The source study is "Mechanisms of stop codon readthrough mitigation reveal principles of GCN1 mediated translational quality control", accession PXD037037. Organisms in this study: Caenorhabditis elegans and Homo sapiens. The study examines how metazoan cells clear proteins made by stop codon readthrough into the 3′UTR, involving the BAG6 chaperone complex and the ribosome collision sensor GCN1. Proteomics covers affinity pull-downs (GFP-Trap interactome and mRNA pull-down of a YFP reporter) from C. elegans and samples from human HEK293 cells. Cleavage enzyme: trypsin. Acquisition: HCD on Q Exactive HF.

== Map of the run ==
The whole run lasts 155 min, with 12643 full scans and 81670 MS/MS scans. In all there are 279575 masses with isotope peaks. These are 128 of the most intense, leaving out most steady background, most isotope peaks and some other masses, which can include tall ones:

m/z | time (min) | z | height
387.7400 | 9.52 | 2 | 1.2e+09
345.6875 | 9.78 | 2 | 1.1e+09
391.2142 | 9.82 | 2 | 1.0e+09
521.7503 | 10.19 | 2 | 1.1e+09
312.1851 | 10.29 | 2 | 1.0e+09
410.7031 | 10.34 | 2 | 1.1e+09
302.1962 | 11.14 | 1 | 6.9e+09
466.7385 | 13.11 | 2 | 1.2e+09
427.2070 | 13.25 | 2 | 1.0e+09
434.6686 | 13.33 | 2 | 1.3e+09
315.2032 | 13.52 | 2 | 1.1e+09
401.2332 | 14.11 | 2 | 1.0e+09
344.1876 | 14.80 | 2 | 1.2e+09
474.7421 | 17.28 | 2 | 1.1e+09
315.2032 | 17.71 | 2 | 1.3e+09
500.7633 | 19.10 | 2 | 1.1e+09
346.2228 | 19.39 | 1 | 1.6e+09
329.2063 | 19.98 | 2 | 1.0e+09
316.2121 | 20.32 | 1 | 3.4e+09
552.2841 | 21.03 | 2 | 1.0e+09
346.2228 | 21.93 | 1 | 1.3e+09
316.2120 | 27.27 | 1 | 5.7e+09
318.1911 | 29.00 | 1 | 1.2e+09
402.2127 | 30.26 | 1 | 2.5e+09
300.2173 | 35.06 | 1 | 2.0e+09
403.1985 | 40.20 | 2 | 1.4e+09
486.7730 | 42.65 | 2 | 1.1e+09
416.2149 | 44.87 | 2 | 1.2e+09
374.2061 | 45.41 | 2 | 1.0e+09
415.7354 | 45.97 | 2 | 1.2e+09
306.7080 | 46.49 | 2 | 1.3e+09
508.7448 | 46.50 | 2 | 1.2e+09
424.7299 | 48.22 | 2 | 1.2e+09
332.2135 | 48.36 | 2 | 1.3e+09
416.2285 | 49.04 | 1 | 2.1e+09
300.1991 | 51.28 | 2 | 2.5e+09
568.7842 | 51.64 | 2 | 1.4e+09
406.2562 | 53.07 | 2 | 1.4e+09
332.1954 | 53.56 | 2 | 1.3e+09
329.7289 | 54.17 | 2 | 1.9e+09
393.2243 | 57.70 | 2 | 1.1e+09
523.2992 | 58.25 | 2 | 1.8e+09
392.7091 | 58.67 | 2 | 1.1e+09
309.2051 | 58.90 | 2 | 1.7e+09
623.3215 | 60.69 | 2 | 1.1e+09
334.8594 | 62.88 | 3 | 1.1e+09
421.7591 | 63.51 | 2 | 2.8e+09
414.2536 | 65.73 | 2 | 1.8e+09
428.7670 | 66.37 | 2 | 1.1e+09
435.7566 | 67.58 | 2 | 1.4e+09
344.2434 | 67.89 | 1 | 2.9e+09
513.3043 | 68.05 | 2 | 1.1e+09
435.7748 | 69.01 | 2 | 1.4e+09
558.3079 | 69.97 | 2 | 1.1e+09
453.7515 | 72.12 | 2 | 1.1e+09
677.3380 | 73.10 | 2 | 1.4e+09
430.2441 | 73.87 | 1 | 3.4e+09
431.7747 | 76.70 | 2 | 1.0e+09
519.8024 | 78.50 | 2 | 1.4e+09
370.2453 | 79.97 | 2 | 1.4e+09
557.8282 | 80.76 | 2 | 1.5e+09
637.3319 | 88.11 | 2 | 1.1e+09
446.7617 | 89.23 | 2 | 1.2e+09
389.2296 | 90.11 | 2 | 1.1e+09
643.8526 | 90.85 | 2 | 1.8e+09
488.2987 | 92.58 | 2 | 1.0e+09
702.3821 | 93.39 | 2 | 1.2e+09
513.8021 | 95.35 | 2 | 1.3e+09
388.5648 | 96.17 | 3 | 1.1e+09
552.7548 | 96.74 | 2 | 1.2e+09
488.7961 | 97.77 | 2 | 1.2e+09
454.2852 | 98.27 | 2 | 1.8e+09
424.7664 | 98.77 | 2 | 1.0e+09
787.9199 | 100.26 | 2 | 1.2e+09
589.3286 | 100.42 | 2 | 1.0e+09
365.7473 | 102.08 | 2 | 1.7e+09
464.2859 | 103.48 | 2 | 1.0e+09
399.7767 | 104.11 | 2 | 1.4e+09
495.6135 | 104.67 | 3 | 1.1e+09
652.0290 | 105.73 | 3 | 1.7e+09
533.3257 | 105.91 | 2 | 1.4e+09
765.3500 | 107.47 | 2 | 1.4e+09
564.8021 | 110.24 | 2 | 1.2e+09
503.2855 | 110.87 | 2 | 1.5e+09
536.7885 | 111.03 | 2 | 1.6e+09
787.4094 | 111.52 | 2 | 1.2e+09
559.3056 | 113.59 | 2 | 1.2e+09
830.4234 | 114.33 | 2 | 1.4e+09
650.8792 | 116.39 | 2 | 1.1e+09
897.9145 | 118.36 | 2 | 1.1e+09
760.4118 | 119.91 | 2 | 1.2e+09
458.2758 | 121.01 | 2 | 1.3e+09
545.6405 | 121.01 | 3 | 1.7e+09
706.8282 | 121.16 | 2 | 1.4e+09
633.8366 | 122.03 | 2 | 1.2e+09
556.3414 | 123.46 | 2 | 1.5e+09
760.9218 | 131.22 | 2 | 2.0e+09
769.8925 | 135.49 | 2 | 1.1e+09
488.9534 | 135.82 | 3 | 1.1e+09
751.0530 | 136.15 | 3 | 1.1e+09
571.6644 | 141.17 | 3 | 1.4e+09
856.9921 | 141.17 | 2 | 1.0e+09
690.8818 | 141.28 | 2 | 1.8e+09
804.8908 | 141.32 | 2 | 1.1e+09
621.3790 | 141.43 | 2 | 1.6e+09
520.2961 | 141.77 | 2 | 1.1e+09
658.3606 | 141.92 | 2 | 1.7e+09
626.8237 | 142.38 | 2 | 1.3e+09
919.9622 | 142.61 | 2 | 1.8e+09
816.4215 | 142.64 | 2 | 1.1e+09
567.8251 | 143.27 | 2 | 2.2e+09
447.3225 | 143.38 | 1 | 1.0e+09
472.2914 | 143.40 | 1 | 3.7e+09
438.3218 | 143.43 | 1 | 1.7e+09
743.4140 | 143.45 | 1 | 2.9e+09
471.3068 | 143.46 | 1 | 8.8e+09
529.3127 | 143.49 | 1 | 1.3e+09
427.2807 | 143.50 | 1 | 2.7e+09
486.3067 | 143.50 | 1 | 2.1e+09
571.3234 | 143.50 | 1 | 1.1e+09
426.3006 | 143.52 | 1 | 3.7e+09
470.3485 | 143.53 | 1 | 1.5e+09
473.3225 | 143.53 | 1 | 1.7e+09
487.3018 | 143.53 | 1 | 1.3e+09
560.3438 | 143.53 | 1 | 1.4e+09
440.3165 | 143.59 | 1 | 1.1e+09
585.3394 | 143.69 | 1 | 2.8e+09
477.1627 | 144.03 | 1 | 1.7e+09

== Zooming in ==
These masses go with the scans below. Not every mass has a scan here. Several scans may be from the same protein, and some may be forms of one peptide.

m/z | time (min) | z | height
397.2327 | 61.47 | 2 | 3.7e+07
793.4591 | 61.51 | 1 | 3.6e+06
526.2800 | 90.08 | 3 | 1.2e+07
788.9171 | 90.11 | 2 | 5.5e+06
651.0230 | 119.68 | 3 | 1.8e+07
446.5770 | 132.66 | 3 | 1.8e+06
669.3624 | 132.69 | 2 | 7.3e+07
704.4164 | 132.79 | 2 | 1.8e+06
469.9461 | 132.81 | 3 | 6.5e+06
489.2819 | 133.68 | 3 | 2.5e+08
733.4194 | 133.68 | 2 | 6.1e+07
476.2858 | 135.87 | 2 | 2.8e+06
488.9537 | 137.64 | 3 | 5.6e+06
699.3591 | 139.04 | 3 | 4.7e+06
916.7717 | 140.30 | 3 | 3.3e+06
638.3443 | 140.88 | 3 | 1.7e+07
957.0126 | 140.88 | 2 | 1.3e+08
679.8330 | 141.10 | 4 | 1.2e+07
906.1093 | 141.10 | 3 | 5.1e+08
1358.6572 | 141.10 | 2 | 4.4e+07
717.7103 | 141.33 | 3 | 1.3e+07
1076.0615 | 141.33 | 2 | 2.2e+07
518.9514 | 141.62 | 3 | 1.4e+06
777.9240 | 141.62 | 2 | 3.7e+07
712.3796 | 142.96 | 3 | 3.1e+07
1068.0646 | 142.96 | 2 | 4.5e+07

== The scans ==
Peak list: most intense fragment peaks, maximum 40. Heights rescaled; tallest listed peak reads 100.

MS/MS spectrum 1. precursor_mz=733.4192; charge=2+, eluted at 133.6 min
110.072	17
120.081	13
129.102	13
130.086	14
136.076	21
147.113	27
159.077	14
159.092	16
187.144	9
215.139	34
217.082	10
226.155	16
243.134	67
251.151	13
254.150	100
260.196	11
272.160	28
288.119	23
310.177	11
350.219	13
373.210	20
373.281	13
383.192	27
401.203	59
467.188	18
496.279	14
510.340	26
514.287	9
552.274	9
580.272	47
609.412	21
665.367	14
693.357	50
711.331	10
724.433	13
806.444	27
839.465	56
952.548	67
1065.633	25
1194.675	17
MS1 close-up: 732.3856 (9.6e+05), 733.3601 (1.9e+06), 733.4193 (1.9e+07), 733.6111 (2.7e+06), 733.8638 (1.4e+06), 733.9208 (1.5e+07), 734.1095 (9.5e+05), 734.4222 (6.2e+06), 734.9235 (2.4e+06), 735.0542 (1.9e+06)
Interpretation: GTIEILN(+0.98)DVHLIK [secure, 99%]
Ion assignments: 110.072 = imm. H; 129.102 = y1-H2O; 130.086 = y1-NH3; 147.113 = y1; 159.077 = b2; 187.144 = int(TI-CO); 215.139 = int(TI); 243.134 = int(IE); 251.151 = int(HL); 254.150 = b3-H2O; 260.196 = y2; 272.160 = b3; 350.219 = int(VHL); 373.210 = a4; 373.281 = y3; 383.192 = b4-H2O; 401.203 = b4; 467.188 = int(N(+0.98)DVH); 496.279 = b5-H2O; 510.340 = y4; 514.287 = b5; 609.412 = y5; 724.433 = y6; 839.465 = y7; 952.548 = y8; 1065.633 = y9; 1194.675 = y10

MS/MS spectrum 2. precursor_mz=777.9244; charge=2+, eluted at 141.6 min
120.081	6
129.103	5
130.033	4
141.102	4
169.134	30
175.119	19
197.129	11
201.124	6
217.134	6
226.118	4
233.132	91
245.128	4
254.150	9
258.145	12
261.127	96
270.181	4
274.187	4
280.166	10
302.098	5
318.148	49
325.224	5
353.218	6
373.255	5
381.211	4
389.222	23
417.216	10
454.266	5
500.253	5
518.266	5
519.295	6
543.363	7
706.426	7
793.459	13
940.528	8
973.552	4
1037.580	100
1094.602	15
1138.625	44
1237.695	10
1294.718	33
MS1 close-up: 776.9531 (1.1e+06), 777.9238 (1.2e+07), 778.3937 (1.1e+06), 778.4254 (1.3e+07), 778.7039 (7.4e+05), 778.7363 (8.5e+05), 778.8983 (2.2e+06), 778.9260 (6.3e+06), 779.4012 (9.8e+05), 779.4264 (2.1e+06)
Interpretation: M(+15.99)LGVTPFSYGLVVR [secure, 99%]
Ion assignments: 120.081 = imm. F; 175.119 = y1; 197.129 = b2-CH4SO; 201.124 = int(VT); 217.134 = int(PF-CO); 233.132 = a2; 245.128 = int(PF); 254.150 = b3-CH4SO; 258.145 = int(GVT); 261.127 = b2; 270.181 = int(LGV); 274.187 = y2; 318.148 = b3; 353.218 = b4-CH4SO; 373.255 = y3; 389.222 = a4; 417.216 = b4; 454.266 = b5-CH4SO; 500.253 = b5-H2O; 518.266 = b5; 519.295 = y9++; 543.363 = y5; 706.426 = y6; 793.459 = y7; 940.528 = y8; 1037.580 = y9; 1138.625 = y10; 1237.695 = y11; 1294.718 = y12

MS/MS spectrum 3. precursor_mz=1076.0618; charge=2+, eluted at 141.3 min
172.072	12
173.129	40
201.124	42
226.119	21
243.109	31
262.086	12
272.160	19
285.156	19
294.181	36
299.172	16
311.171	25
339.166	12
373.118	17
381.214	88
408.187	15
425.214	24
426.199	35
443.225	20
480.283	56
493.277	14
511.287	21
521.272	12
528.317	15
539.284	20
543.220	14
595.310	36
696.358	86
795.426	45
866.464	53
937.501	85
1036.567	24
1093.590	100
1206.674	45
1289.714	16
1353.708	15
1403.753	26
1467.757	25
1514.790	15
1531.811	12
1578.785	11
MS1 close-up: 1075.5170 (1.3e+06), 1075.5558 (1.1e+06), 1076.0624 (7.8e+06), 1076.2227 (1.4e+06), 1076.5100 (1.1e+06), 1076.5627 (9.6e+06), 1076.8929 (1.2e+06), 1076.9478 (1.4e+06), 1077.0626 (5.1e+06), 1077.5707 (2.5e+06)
Interpretation: SLANGLQNM(+15.99)LGVAAVTDVSFK [secure, 99%]
Ion assignments: 172.072 = int(NG); 173.129 = a2; 201.124 = b2; 243.109 = int(QN); 262.086 = int(NM(+15.99)); 272.160 = b3; 285.156 = int(NGL); 294.181 = y2; 299.172 = int(LAN); 381.214 = y3; 425.214 = b5-H2O; 426.199 = b5-NH3; 443.225 = b5; 480.283 = y4; 539.284 = b6-NH3; 595.310 = y5; 696.358 = y6; 795.426 = y7; 866.464 = y8; 937.501 = y9; 1036.567 = y10; 1093.590 = y11; 1206.674 = y12; 1289.714 = y13-CH4SO; 1353.708 = y13; 1403.753 = y14-CH4SO; 1467.757 = y14; 1531.811 = y15-CH4SO; 1578.785 = y15-NH3

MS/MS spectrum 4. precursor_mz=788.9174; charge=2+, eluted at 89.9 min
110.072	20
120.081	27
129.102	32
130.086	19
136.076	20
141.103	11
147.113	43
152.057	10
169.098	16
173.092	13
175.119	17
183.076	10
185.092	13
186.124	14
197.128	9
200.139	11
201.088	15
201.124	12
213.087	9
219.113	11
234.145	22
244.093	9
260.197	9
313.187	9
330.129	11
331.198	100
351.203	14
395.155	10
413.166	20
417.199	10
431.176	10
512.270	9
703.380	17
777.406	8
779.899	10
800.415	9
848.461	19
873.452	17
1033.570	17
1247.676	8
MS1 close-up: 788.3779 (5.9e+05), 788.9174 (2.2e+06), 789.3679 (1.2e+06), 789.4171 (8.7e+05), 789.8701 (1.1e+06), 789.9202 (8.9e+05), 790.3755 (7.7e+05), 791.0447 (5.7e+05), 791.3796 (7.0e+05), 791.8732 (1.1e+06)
Interpretation: EAETIK(+57.02)AFIADPSK [probable, 90%]
Ion assignments: 120.081 = imm. F; 129.102 = y1-H2O; 130.086 = y1-NH3; 147.113 = y1; 173.092 = a2; 183.076 = b2-H2O; 185.092 = int(PS); 201.088 = b2; 213.087 = int(DP); 219.113 = int(AF); 234.145 = y2; 313.187 = y3-H2O; 330.129 = b3; 331.198 = y3; 413.166 = b4-H2O; 431.176 = b4; 777.406 = y7; 779.899 = parent-H2O++; 800.415 = b7; 848.461 = y8; 1033.570 = y9

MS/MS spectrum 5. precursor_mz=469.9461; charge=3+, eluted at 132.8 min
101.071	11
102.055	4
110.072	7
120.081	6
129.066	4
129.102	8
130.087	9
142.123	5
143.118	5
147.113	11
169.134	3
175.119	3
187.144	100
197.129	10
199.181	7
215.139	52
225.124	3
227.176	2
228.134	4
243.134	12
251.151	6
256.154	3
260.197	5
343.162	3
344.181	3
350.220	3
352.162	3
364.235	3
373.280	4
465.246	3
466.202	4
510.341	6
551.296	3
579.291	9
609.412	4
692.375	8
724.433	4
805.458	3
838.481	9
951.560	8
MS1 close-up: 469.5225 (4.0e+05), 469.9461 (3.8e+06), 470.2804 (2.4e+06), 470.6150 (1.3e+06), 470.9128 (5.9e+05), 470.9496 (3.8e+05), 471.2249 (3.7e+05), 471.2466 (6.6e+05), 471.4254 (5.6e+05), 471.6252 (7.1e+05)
Against scan 1, the neutral mass is about 58.01 Da lighter. Shared peaks include scan 1's y1, y2, y3, y4, y5 and y6.
Interpretation: TIEILNDVHLIK [secure, 99%]
Ion assignments: 102.055 = imm. E; 110.072 = imm. H; 129.102 = y1-H2O; 130.087 = y1-NH3; 147.113 = y1; 187.144 = y3++; 197.129 = b2-H2O; 199.181 = int(IL-CO); 215.139 = b2; 225.124 = int(IE-H2O); 227.176 = int(IL); 228.134 = int(LN); 243.134 = int(IE); 251.151 = int(HL); 260.197 = y2; 343.162 = int(LND); 344.181 = b3; 350.220 = int(VHL); 352.162 = int(DVH); 364.235 = int(HLI); 373.280 = y3; 465.246 = int(DVHL); 466.202 = int(NDVH); 510.341 = y4; 609.412 = y5; 724.433 = y6; 838.481 = y7; 951.560 = y8

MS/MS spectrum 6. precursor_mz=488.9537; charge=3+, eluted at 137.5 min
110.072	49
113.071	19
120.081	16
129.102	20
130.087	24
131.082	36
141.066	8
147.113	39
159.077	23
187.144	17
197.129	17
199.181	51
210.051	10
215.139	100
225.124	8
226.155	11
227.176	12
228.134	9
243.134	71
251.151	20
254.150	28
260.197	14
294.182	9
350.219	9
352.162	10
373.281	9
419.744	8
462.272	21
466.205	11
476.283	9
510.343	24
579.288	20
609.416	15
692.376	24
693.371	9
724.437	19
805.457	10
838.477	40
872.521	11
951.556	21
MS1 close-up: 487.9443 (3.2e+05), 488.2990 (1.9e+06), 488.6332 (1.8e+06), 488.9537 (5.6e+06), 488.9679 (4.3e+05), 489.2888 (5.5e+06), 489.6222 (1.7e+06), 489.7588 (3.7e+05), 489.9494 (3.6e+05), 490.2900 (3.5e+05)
Against scan 1, the neutral mass is about 0.98 Da lighter. Shared peaks include scan 1's b2, y1, y2, y3, y4, y5 and y6. Shifted by that mass: that scan's y7 to 838.477, y8 to 951.556.
Interpretation: GTIEILNDVHLIK [secure, 99%]
Ion assignments: 110.072 = imm. H; 129.102 = y1-H2O; 130.087 = y1-NH3; 131.082 = a2; 141.066 = b2-H2O; 147.113 = y1; 159.077 = b2; 187.144 = y3++; 197.129 = int(TI-H2O); 199.181 = int(IL-CO); 215.139 = int(TI); 225.124 = int(IE-H2O); 227.176 = int(IL); 228.134 = int(LN); 243.134 = int(IE); 251.151 = int(HL); 254.150 = b3-H2O; 260.197 = y2; 350.219 = int(VHL); 352.162 = int(DVH); 373.281 = y3; 419.744 = y7++; 466.205 = int(NDVH); 476.283 = y8++; 510.343 = y4; 609.416 = y5; 724.437 = y6; 838.477 = y7; 951.556 = y8

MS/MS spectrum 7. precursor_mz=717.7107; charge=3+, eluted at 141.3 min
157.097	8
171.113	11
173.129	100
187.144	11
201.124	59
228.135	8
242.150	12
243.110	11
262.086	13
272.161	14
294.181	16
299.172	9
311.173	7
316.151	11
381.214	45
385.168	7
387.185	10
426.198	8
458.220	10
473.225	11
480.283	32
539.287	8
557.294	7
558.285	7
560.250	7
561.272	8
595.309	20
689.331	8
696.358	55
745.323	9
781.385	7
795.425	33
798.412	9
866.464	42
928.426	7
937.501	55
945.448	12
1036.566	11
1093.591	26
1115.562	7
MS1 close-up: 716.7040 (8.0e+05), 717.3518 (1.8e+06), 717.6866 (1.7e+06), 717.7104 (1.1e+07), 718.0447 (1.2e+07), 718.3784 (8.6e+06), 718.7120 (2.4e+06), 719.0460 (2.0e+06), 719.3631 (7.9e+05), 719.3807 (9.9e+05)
The same neutral mass as scan 3, in a different charge state and at about the same time. The peaks in common include that scan's y4, y5, y6, y7, y8, y9, y10 and y11.
Interpretation: SLANGLQNM(+15.99)LGVAAVTDVSFK [secure, 99%]
Ion assignments: 157.097 = int(GV); 171.113 = int(GL); 173.129 = a2; 201.124 = b2; 228.135 = int(GVA); 242.150 = int(LQ); 243.110 = int(QN); 262.086 = int(NM(+15.99)); 272.161 = b3; 294.181 = y2; 299.172 = int(LAN); 316.151 = int(VTD); 381.214 = y3; 387.185 = int(AVTD); 426.198 = b5-NH3; 480.283 = y4; 539.287 = b6-NH3; 595.309 = y5; 696.358 = y6; 781.385 = b8-NH3; 795.425 = y7; 798.412 = b8; 866.464 = y8; 928.426 = b9-NH3; 937.501 = y9; 945.448 = b9; 1036.566 = y10; 1093.591 = y11; 1115.562 = b11

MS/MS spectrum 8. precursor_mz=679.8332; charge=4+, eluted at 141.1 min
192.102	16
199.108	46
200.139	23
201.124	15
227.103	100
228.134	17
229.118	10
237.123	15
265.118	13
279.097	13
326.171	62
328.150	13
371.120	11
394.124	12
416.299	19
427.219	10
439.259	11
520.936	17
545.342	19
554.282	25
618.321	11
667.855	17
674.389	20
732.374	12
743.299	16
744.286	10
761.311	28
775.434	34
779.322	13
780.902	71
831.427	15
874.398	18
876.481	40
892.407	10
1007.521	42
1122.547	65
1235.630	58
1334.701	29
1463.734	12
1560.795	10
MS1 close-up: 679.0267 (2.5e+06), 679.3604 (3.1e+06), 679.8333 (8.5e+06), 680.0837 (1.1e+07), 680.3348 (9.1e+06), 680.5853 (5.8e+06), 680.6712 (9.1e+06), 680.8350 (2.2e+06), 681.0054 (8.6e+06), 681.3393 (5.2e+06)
Interpretation: QVYDDGTLYTPEVLDMTTEELRK [secure, 99%]
Ion assignments: 199.108 = int(TP); 200.139 = a2; 201.124 = int(EV-CO); 227.103 = int(PE); 228.134 = b2; 229.118 = int(EV); 237.123 = int(YT-CO); 265.118 = int(YT); 279.097 = int(YD); 326.171 = int(PEV); 328.150 = int(TPE); 394.124 = int(YDD); 416.299 = y3; 427.219 = int(TPEV); 439.259 = int(PEVL); 520.936 = y13+++; 545.342 = y4; 554.282 = int(PEVLD); 618.321 = y10++; 667.855 = y11++; 674.389 = y5; 732.374 = y12++; 761.311 = b7-H2O; 775.434 = y6; 779.322 = b7; 780.902 = y13++; 831.427 = y14++; 874.398 = b8-H2O; 876.481 = y7; 892.407 = b8; 1007.521 = y8; 1122.547 = y9; 1235.630 = y10; 1334.701 = y11; 1463.734 = y12; 1560.795 = y13

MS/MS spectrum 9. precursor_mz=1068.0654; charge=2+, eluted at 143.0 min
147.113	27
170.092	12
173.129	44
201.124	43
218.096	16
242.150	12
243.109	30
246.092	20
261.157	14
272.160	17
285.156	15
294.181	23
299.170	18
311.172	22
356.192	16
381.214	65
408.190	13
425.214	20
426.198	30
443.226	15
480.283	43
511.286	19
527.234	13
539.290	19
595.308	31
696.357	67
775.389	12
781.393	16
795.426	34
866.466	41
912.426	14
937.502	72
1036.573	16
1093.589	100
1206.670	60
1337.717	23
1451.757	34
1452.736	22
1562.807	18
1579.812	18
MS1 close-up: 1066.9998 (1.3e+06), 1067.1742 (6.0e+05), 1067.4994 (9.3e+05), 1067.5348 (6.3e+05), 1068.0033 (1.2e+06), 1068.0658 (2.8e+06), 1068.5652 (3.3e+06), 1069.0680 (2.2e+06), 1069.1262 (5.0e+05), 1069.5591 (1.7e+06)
Against scan 3, the neutral mass is about 15.99 Da lighter. Shared peaks include that scan's y5, y6, y7, y8, y9, y10, y11 and y12. Moved by the same mass: that scan's y13 to 1337.717, y14 to 1451.757.
Interpretation: SLANGLQNMLGVAAVTDVSFK [secure, 99%]
Ion assignments: 147.113 = y1; 173.129 = a2; 201.124 = b2; 218.096 = int(NM-CO); 242.150 = int(LQ); 243.109 = int(QN); 246.092 = int(NM); 272.160 = b3; 285.156 = int(NGL); 294.181 = y2; 299.170 = int(LAN); 356.192 = int(LQN); 381.214 = y3; 425.214 = b5-H2O; 426.198 = b5-NH3; 443.226 = b5; 480.283 = y4; 595.308 = y5; 696.357 = y6; 795.426 = y7; 866.466 = y8; 912.426 = b9-NH3; 937.502 = y9; 1036.573 = y10; 1093.589 = y11; 1206.670 = y12; 1337.717 = y13; 1451.757 = y14; 1579.812 = y15

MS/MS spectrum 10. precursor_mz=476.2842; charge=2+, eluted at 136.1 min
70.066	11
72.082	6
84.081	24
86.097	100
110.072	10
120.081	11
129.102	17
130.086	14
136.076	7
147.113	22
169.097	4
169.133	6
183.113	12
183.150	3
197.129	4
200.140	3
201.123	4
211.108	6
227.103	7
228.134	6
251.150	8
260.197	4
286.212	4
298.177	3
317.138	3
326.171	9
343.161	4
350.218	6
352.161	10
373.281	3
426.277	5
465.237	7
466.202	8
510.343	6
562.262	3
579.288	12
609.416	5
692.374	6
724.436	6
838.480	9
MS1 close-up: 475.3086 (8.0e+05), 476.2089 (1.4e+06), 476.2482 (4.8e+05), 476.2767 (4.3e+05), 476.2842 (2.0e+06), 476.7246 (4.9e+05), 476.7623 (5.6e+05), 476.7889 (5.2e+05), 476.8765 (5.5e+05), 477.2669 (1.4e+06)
Compared with scan 5, this peptide measures about 456.26 Da lighter. Shared peaks include that scan's y1, y2, y3, y4, y6 and y7.
Interpretation: LNDVHLIK [secure, 99%]
Ion assignments: 72.082 = imm. V; 84.081 = imm. K-NH3; 86.097 = imm. L/I; 110.072 = imm. H; 129.102 = y1-H2O; 130.086 = y1-NH3; 147.113 = y1; 200.140 = a2; 211.108 = b2-NH3; 228.134 = b2; 251.150 = int(HL); 260.197 = y2; 343.161 = b3; 350.218 = int(VHL); 352.161 = int(DVH); 373.281 = y3; 466.202 = int(NDVH); 510.343 = y4; 562.262 = b5-NH3; 579.288 = b5; 692.374 = b6; 724.436 = y6; 838.480 = y7

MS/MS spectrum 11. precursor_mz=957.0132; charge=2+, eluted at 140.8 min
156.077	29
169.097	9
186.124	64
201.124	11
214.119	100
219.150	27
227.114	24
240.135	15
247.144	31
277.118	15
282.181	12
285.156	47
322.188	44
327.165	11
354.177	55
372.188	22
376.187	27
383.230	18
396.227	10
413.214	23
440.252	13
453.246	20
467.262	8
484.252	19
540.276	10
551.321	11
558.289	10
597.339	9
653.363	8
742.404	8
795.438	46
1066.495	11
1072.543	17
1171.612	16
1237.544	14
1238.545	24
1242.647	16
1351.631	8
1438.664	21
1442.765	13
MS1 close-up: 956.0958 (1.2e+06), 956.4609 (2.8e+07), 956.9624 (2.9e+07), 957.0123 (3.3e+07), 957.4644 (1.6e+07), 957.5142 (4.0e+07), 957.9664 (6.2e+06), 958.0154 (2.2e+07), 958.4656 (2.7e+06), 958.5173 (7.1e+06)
Interpretation: NVASVSLAVNYPTLASVAH [secure, 99%]
Ion assignments: 156.077 = y1; 186.124 = a2; 201.124 = int(SL); 214.119 = b2; 227.114 = y2; 285.156 = b3; 354.177 = b4-H2O; 372.188 = b4; 383.230 = int(PTLA); 413.214 = y4; 453.246 = b5-H2O; 484.252 = y5; 540.276 = b6-H2O; 558.289 = b6; 597.339 = y6; 653.363 = b7-H2O; 742.404 = b8; 795.438 = y8; 1072.543 = y10; 1171.612 = y11; 1242.647 = y12; 1442.765 = y14

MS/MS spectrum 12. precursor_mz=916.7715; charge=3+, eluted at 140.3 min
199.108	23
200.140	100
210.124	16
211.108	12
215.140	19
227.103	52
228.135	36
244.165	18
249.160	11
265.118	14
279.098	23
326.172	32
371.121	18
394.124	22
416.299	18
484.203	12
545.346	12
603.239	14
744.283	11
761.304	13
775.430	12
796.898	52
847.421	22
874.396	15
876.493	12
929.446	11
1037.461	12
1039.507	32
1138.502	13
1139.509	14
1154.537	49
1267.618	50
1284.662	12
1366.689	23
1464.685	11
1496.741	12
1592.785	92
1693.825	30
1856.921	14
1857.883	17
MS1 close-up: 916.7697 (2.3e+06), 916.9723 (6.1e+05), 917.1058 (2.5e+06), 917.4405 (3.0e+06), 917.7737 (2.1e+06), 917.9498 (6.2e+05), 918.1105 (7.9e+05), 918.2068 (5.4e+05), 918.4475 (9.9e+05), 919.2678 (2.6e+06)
Compared with scan 8, the neutral mass is about 31.99 Da heavier. Recurring here: scan 8's b2, y3, y4 and y6. Moved by the same mass: that scan's y8 to 1039.507, y9 to 1154.537, y10 to 1267.618, y11 to 1366.689, y13 to 1592.785.
Interpretation: QVYDDGTLYTPEVLDM(+31.99)TTEELRK [probable, 90%]
Ion assignments: 199.108 = int(TP); 200.140 = a2; 210.124 = b2-H2O; 211.108 = b2-NH3; 215.140 = int(TL); 227.103 = int(PE); 228.135 = b2; 265.118 = int(YT); 279.098 = int(YD); 326.172 = int(PEV); 394.124 = int(YDD); 416.299 = y3; 545.346 = y4; 603.239 = b5-H2O; 761.304 = b7-H2O; 775.430 = y6; 796.898 = y13++; 847.421 = y14++; 874.396 = b8-H2O; 1037.461 = b9-H2O; 1039.507 = y8; 1138.502 = b10-H2O; 1139.509 = b10-H2O 13C; 1154.537 = y9; 1267.618 = y10; 1366.689 = y11; 1592.785 = y13; 1693.825 = y14; 1856.921 = y15

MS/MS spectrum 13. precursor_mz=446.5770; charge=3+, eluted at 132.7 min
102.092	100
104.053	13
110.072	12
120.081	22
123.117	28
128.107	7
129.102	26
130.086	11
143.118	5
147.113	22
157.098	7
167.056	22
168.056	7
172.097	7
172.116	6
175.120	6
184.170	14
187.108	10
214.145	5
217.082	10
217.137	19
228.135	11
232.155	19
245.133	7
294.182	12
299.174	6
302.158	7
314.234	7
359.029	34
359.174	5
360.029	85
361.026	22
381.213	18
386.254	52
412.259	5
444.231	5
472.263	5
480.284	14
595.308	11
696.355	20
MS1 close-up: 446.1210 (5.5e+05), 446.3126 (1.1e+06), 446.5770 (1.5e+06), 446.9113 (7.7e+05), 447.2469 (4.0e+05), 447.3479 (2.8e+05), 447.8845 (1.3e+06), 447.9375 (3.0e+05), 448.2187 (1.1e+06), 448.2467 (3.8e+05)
Compared with scan 9, this peptide measures about 797.41 Da lighter. Recurring here: scan 9's y1, y2, y3, y4, y5 and y6.
Interpretation: MLGVAAVTDVSFK [secure, 99%]
Ion assignments: 104.053 = imm. M; 120.081 = imm. F; 129.102 = y1-H2O; 130.086 = y1-NH3; 147.113 = y1; 217.137 = a2; 228.135 = int(GVA); 245.133 = b2; 294.182 = y2; 299.174 = int(GVAA); 302.158 = b3; 381.213 = y3; 472.263 = b5; 480.284 = y4; 595.308 = y5; 696.355 = y6

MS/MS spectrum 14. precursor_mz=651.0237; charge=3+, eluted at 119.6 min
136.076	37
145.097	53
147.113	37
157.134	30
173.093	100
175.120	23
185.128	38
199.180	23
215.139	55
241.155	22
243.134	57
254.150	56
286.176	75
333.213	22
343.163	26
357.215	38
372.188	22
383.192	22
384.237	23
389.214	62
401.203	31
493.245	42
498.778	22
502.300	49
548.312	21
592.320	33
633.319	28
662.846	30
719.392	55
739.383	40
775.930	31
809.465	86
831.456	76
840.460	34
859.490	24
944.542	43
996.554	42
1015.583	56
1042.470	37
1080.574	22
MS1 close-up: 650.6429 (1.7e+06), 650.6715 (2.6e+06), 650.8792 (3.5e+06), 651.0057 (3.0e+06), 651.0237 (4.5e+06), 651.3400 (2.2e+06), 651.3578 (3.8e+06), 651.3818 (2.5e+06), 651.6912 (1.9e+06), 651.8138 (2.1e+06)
Compared with scan 6, this peptide measures about 486.21 Da heavier. The peaks in common include that scan's y1. Moved by the same mass, divided by the ion's charge: scan 6's y3 to 859.490 (y7 here), y4 to 996.554 (y8 here), y7++ to 662.846 (y11++ here), y8++ to 719.392 (y12++ here).
Interpretation: GTIEILNDVHLIK(+57.02)EGDK [favoured, 65%]
Ion assignments: 147.113 = y1; 254.150 = b3-H2O; 343.163 = int(LND); 372.188 = int(K(+57.02)EG); 383.192 = b4-H2O; 401.203 = b4; 498.778 = y8++; 548.312 = y9++; 633.319 = y5; 662.846 = y11++; 719.392 = y12++; 775.930 = y13++; 840.460 = y14++; 859.490 = y7; 996.554 = y8

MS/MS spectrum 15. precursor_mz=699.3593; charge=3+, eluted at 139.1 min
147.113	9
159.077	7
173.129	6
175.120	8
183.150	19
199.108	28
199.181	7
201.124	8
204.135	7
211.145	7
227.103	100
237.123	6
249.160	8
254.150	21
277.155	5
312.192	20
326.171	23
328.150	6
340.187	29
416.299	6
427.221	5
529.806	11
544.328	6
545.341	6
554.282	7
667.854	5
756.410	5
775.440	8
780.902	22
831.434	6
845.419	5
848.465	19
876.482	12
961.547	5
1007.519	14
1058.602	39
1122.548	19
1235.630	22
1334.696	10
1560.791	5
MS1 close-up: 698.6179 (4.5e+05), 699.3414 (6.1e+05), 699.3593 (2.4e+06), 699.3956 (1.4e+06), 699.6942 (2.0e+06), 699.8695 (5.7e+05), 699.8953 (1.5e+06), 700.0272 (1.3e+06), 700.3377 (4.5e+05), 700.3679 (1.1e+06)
Relative to scan 8, this peptide measures about 620.25 Da lighter. Shared peaks include scan 8's y8, y9, y10, y11, y11++, y13, y13++ and y14++. Moved by the same mass: scan 8's b7 to 159.077 (b2 here).
Interpretation: GTLYTPEVLDMTTEELRK [secure, 99%]
Ion assignments: 147.113 = y1; 159.077 = b2; 254.150 = b3-H2O; 326.171 = int(PEV); 328.150 = int(TPE); 416.299 = y3; 427.221 = int(TPEV); 545.341 = y4; 554.282 = int(PEVLD); 667.854 = y11++; 775.440 = y6; 780.902 = y13++; 831.434 = y14++; 876.482 = y7; 1007.519 = y8; 1122.548 = y9; 1235.630 = y10; 1334.696 = y11; 1560.791 = y13

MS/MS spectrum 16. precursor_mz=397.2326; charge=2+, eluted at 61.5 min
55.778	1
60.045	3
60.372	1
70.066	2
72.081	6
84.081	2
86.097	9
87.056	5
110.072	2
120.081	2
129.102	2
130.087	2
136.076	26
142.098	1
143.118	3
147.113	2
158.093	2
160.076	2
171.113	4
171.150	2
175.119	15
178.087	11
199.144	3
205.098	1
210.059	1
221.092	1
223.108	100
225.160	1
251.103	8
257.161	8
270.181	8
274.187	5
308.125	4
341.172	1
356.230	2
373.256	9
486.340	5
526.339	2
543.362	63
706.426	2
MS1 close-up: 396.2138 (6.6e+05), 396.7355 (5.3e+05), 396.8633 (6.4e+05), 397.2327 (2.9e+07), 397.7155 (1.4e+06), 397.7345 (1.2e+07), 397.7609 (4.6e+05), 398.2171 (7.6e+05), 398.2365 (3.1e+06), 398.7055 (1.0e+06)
Against scan 2, this peptide measures about 761.38 Da lighter. Recurring here: that scan's y1, y2, y3, y5 and y6.
Interpretation: SYGLVVR [secure, 99%]
Ion assignments: 60.045 = a1; 72.081 = imm. V; 86.097 = imm. L/I; 136.076 = imm. Y; 143.118 = int(GL-CO); 158.093 = y1-NH3; 171.113 = int(GL); 171.150 = int(VV-CO); 175.119 = y1; 199.144 = int(VV); 221.092 = int(YG); 223.108 = a2; 251.103 = b2; 257.161 = y2-NH3; 270.181 = int(GLV); 274.187 = y2; 308.125 = b3; 356.230 = y3-NH3; 373.256 = y3; 486.340 = y4; 526.339 = y5-NH3; 543.362 = y5; 706.426 = y6

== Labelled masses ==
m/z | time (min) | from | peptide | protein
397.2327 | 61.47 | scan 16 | SYGLVVR | rplp-0
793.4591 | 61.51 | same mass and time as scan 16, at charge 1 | SYGLVVR | rplp-0
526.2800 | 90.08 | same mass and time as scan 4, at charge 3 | EAETIK(+57.02)AFIADPSK | rplp-0
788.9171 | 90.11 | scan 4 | EAETIK(+57.02)AFIADPSK | rplp-0
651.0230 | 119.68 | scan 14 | GTIEILNDVHLIK(+57.02)EGDK (uncertain) | rplp-0, if the peptide is right
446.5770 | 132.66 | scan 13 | MLGVAAVTDVSFK | rplp-0
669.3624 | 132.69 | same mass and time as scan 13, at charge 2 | MLGVAAVTDVSFK | rplp-0
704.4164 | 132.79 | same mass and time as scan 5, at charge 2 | TIEILNDVHLIK | rplp-0
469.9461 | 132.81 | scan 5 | TIEILNDVHLIK | rplp-0
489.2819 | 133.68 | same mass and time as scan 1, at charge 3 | GTIEILN(+0.98)DVHLIK | rplp-0
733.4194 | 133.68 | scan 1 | GTIEILN(+0.98)DVHLIK | rplp-0
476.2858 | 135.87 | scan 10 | LNDVHLIK | rplp-0
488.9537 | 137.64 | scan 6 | GTIEILNDVHLIK | rplp-0
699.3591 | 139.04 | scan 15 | GTLYTPEVLDMTTEELRK | rplp-0
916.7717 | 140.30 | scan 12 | QVYDDGTLYTPEVLDM(+31.99)TTEELRK | rplp-0
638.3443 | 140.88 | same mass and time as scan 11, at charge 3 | NVASVSLAVNYPTLASVAH | rplp-0
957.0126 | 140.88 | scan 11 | NVASVSLAVNYPTLASVAH | rplp-0
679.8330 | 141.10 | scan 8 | QVYDDGTLYTPEVLDMTTEELRK | rplp-0
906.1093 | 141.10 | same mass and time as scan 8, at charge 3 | QVYDDGTLYTPEVLDMTTEELRK | rplp-0
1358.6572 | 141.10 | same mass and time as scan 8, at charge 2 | QVYDDGTLYTPEVLDMTTEELRK | rplp-0
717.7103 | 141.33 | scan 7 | SLANGLQNM(+15.99)LGVAAVTDVSFK | rplp-0
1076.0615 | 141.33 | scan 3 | SLANGLQNM(+15.99)LGVAAVTDVSFK | rplp-0
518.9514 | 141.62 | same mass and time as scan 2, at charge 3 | M(+15.99)LGVTPFSYGLVVR | rplp-0
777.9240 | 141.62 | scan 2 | M(+15.99)LGVTPFSYGLVVR | rplp-0
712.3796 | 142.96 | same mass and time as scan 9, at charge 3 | SLANGLQNMLGVAAVTDVSFK | rplp-0
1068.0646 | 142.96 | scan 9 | SLANGLQNMLGVAAVTDVSFK | rplp-0

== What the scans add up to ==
- Scans 1, 2, 3, 4, 5, 6, 7, 8, 9, 10, 11, 12, 13, 15 and 16: 11 peptides of Large ribosomal subunit protein uL10 (rplp-0, Q93572). These scans cover residues 150-162, 177-213 and 221-274 of its 312 residues. Scan 14 may belong here too.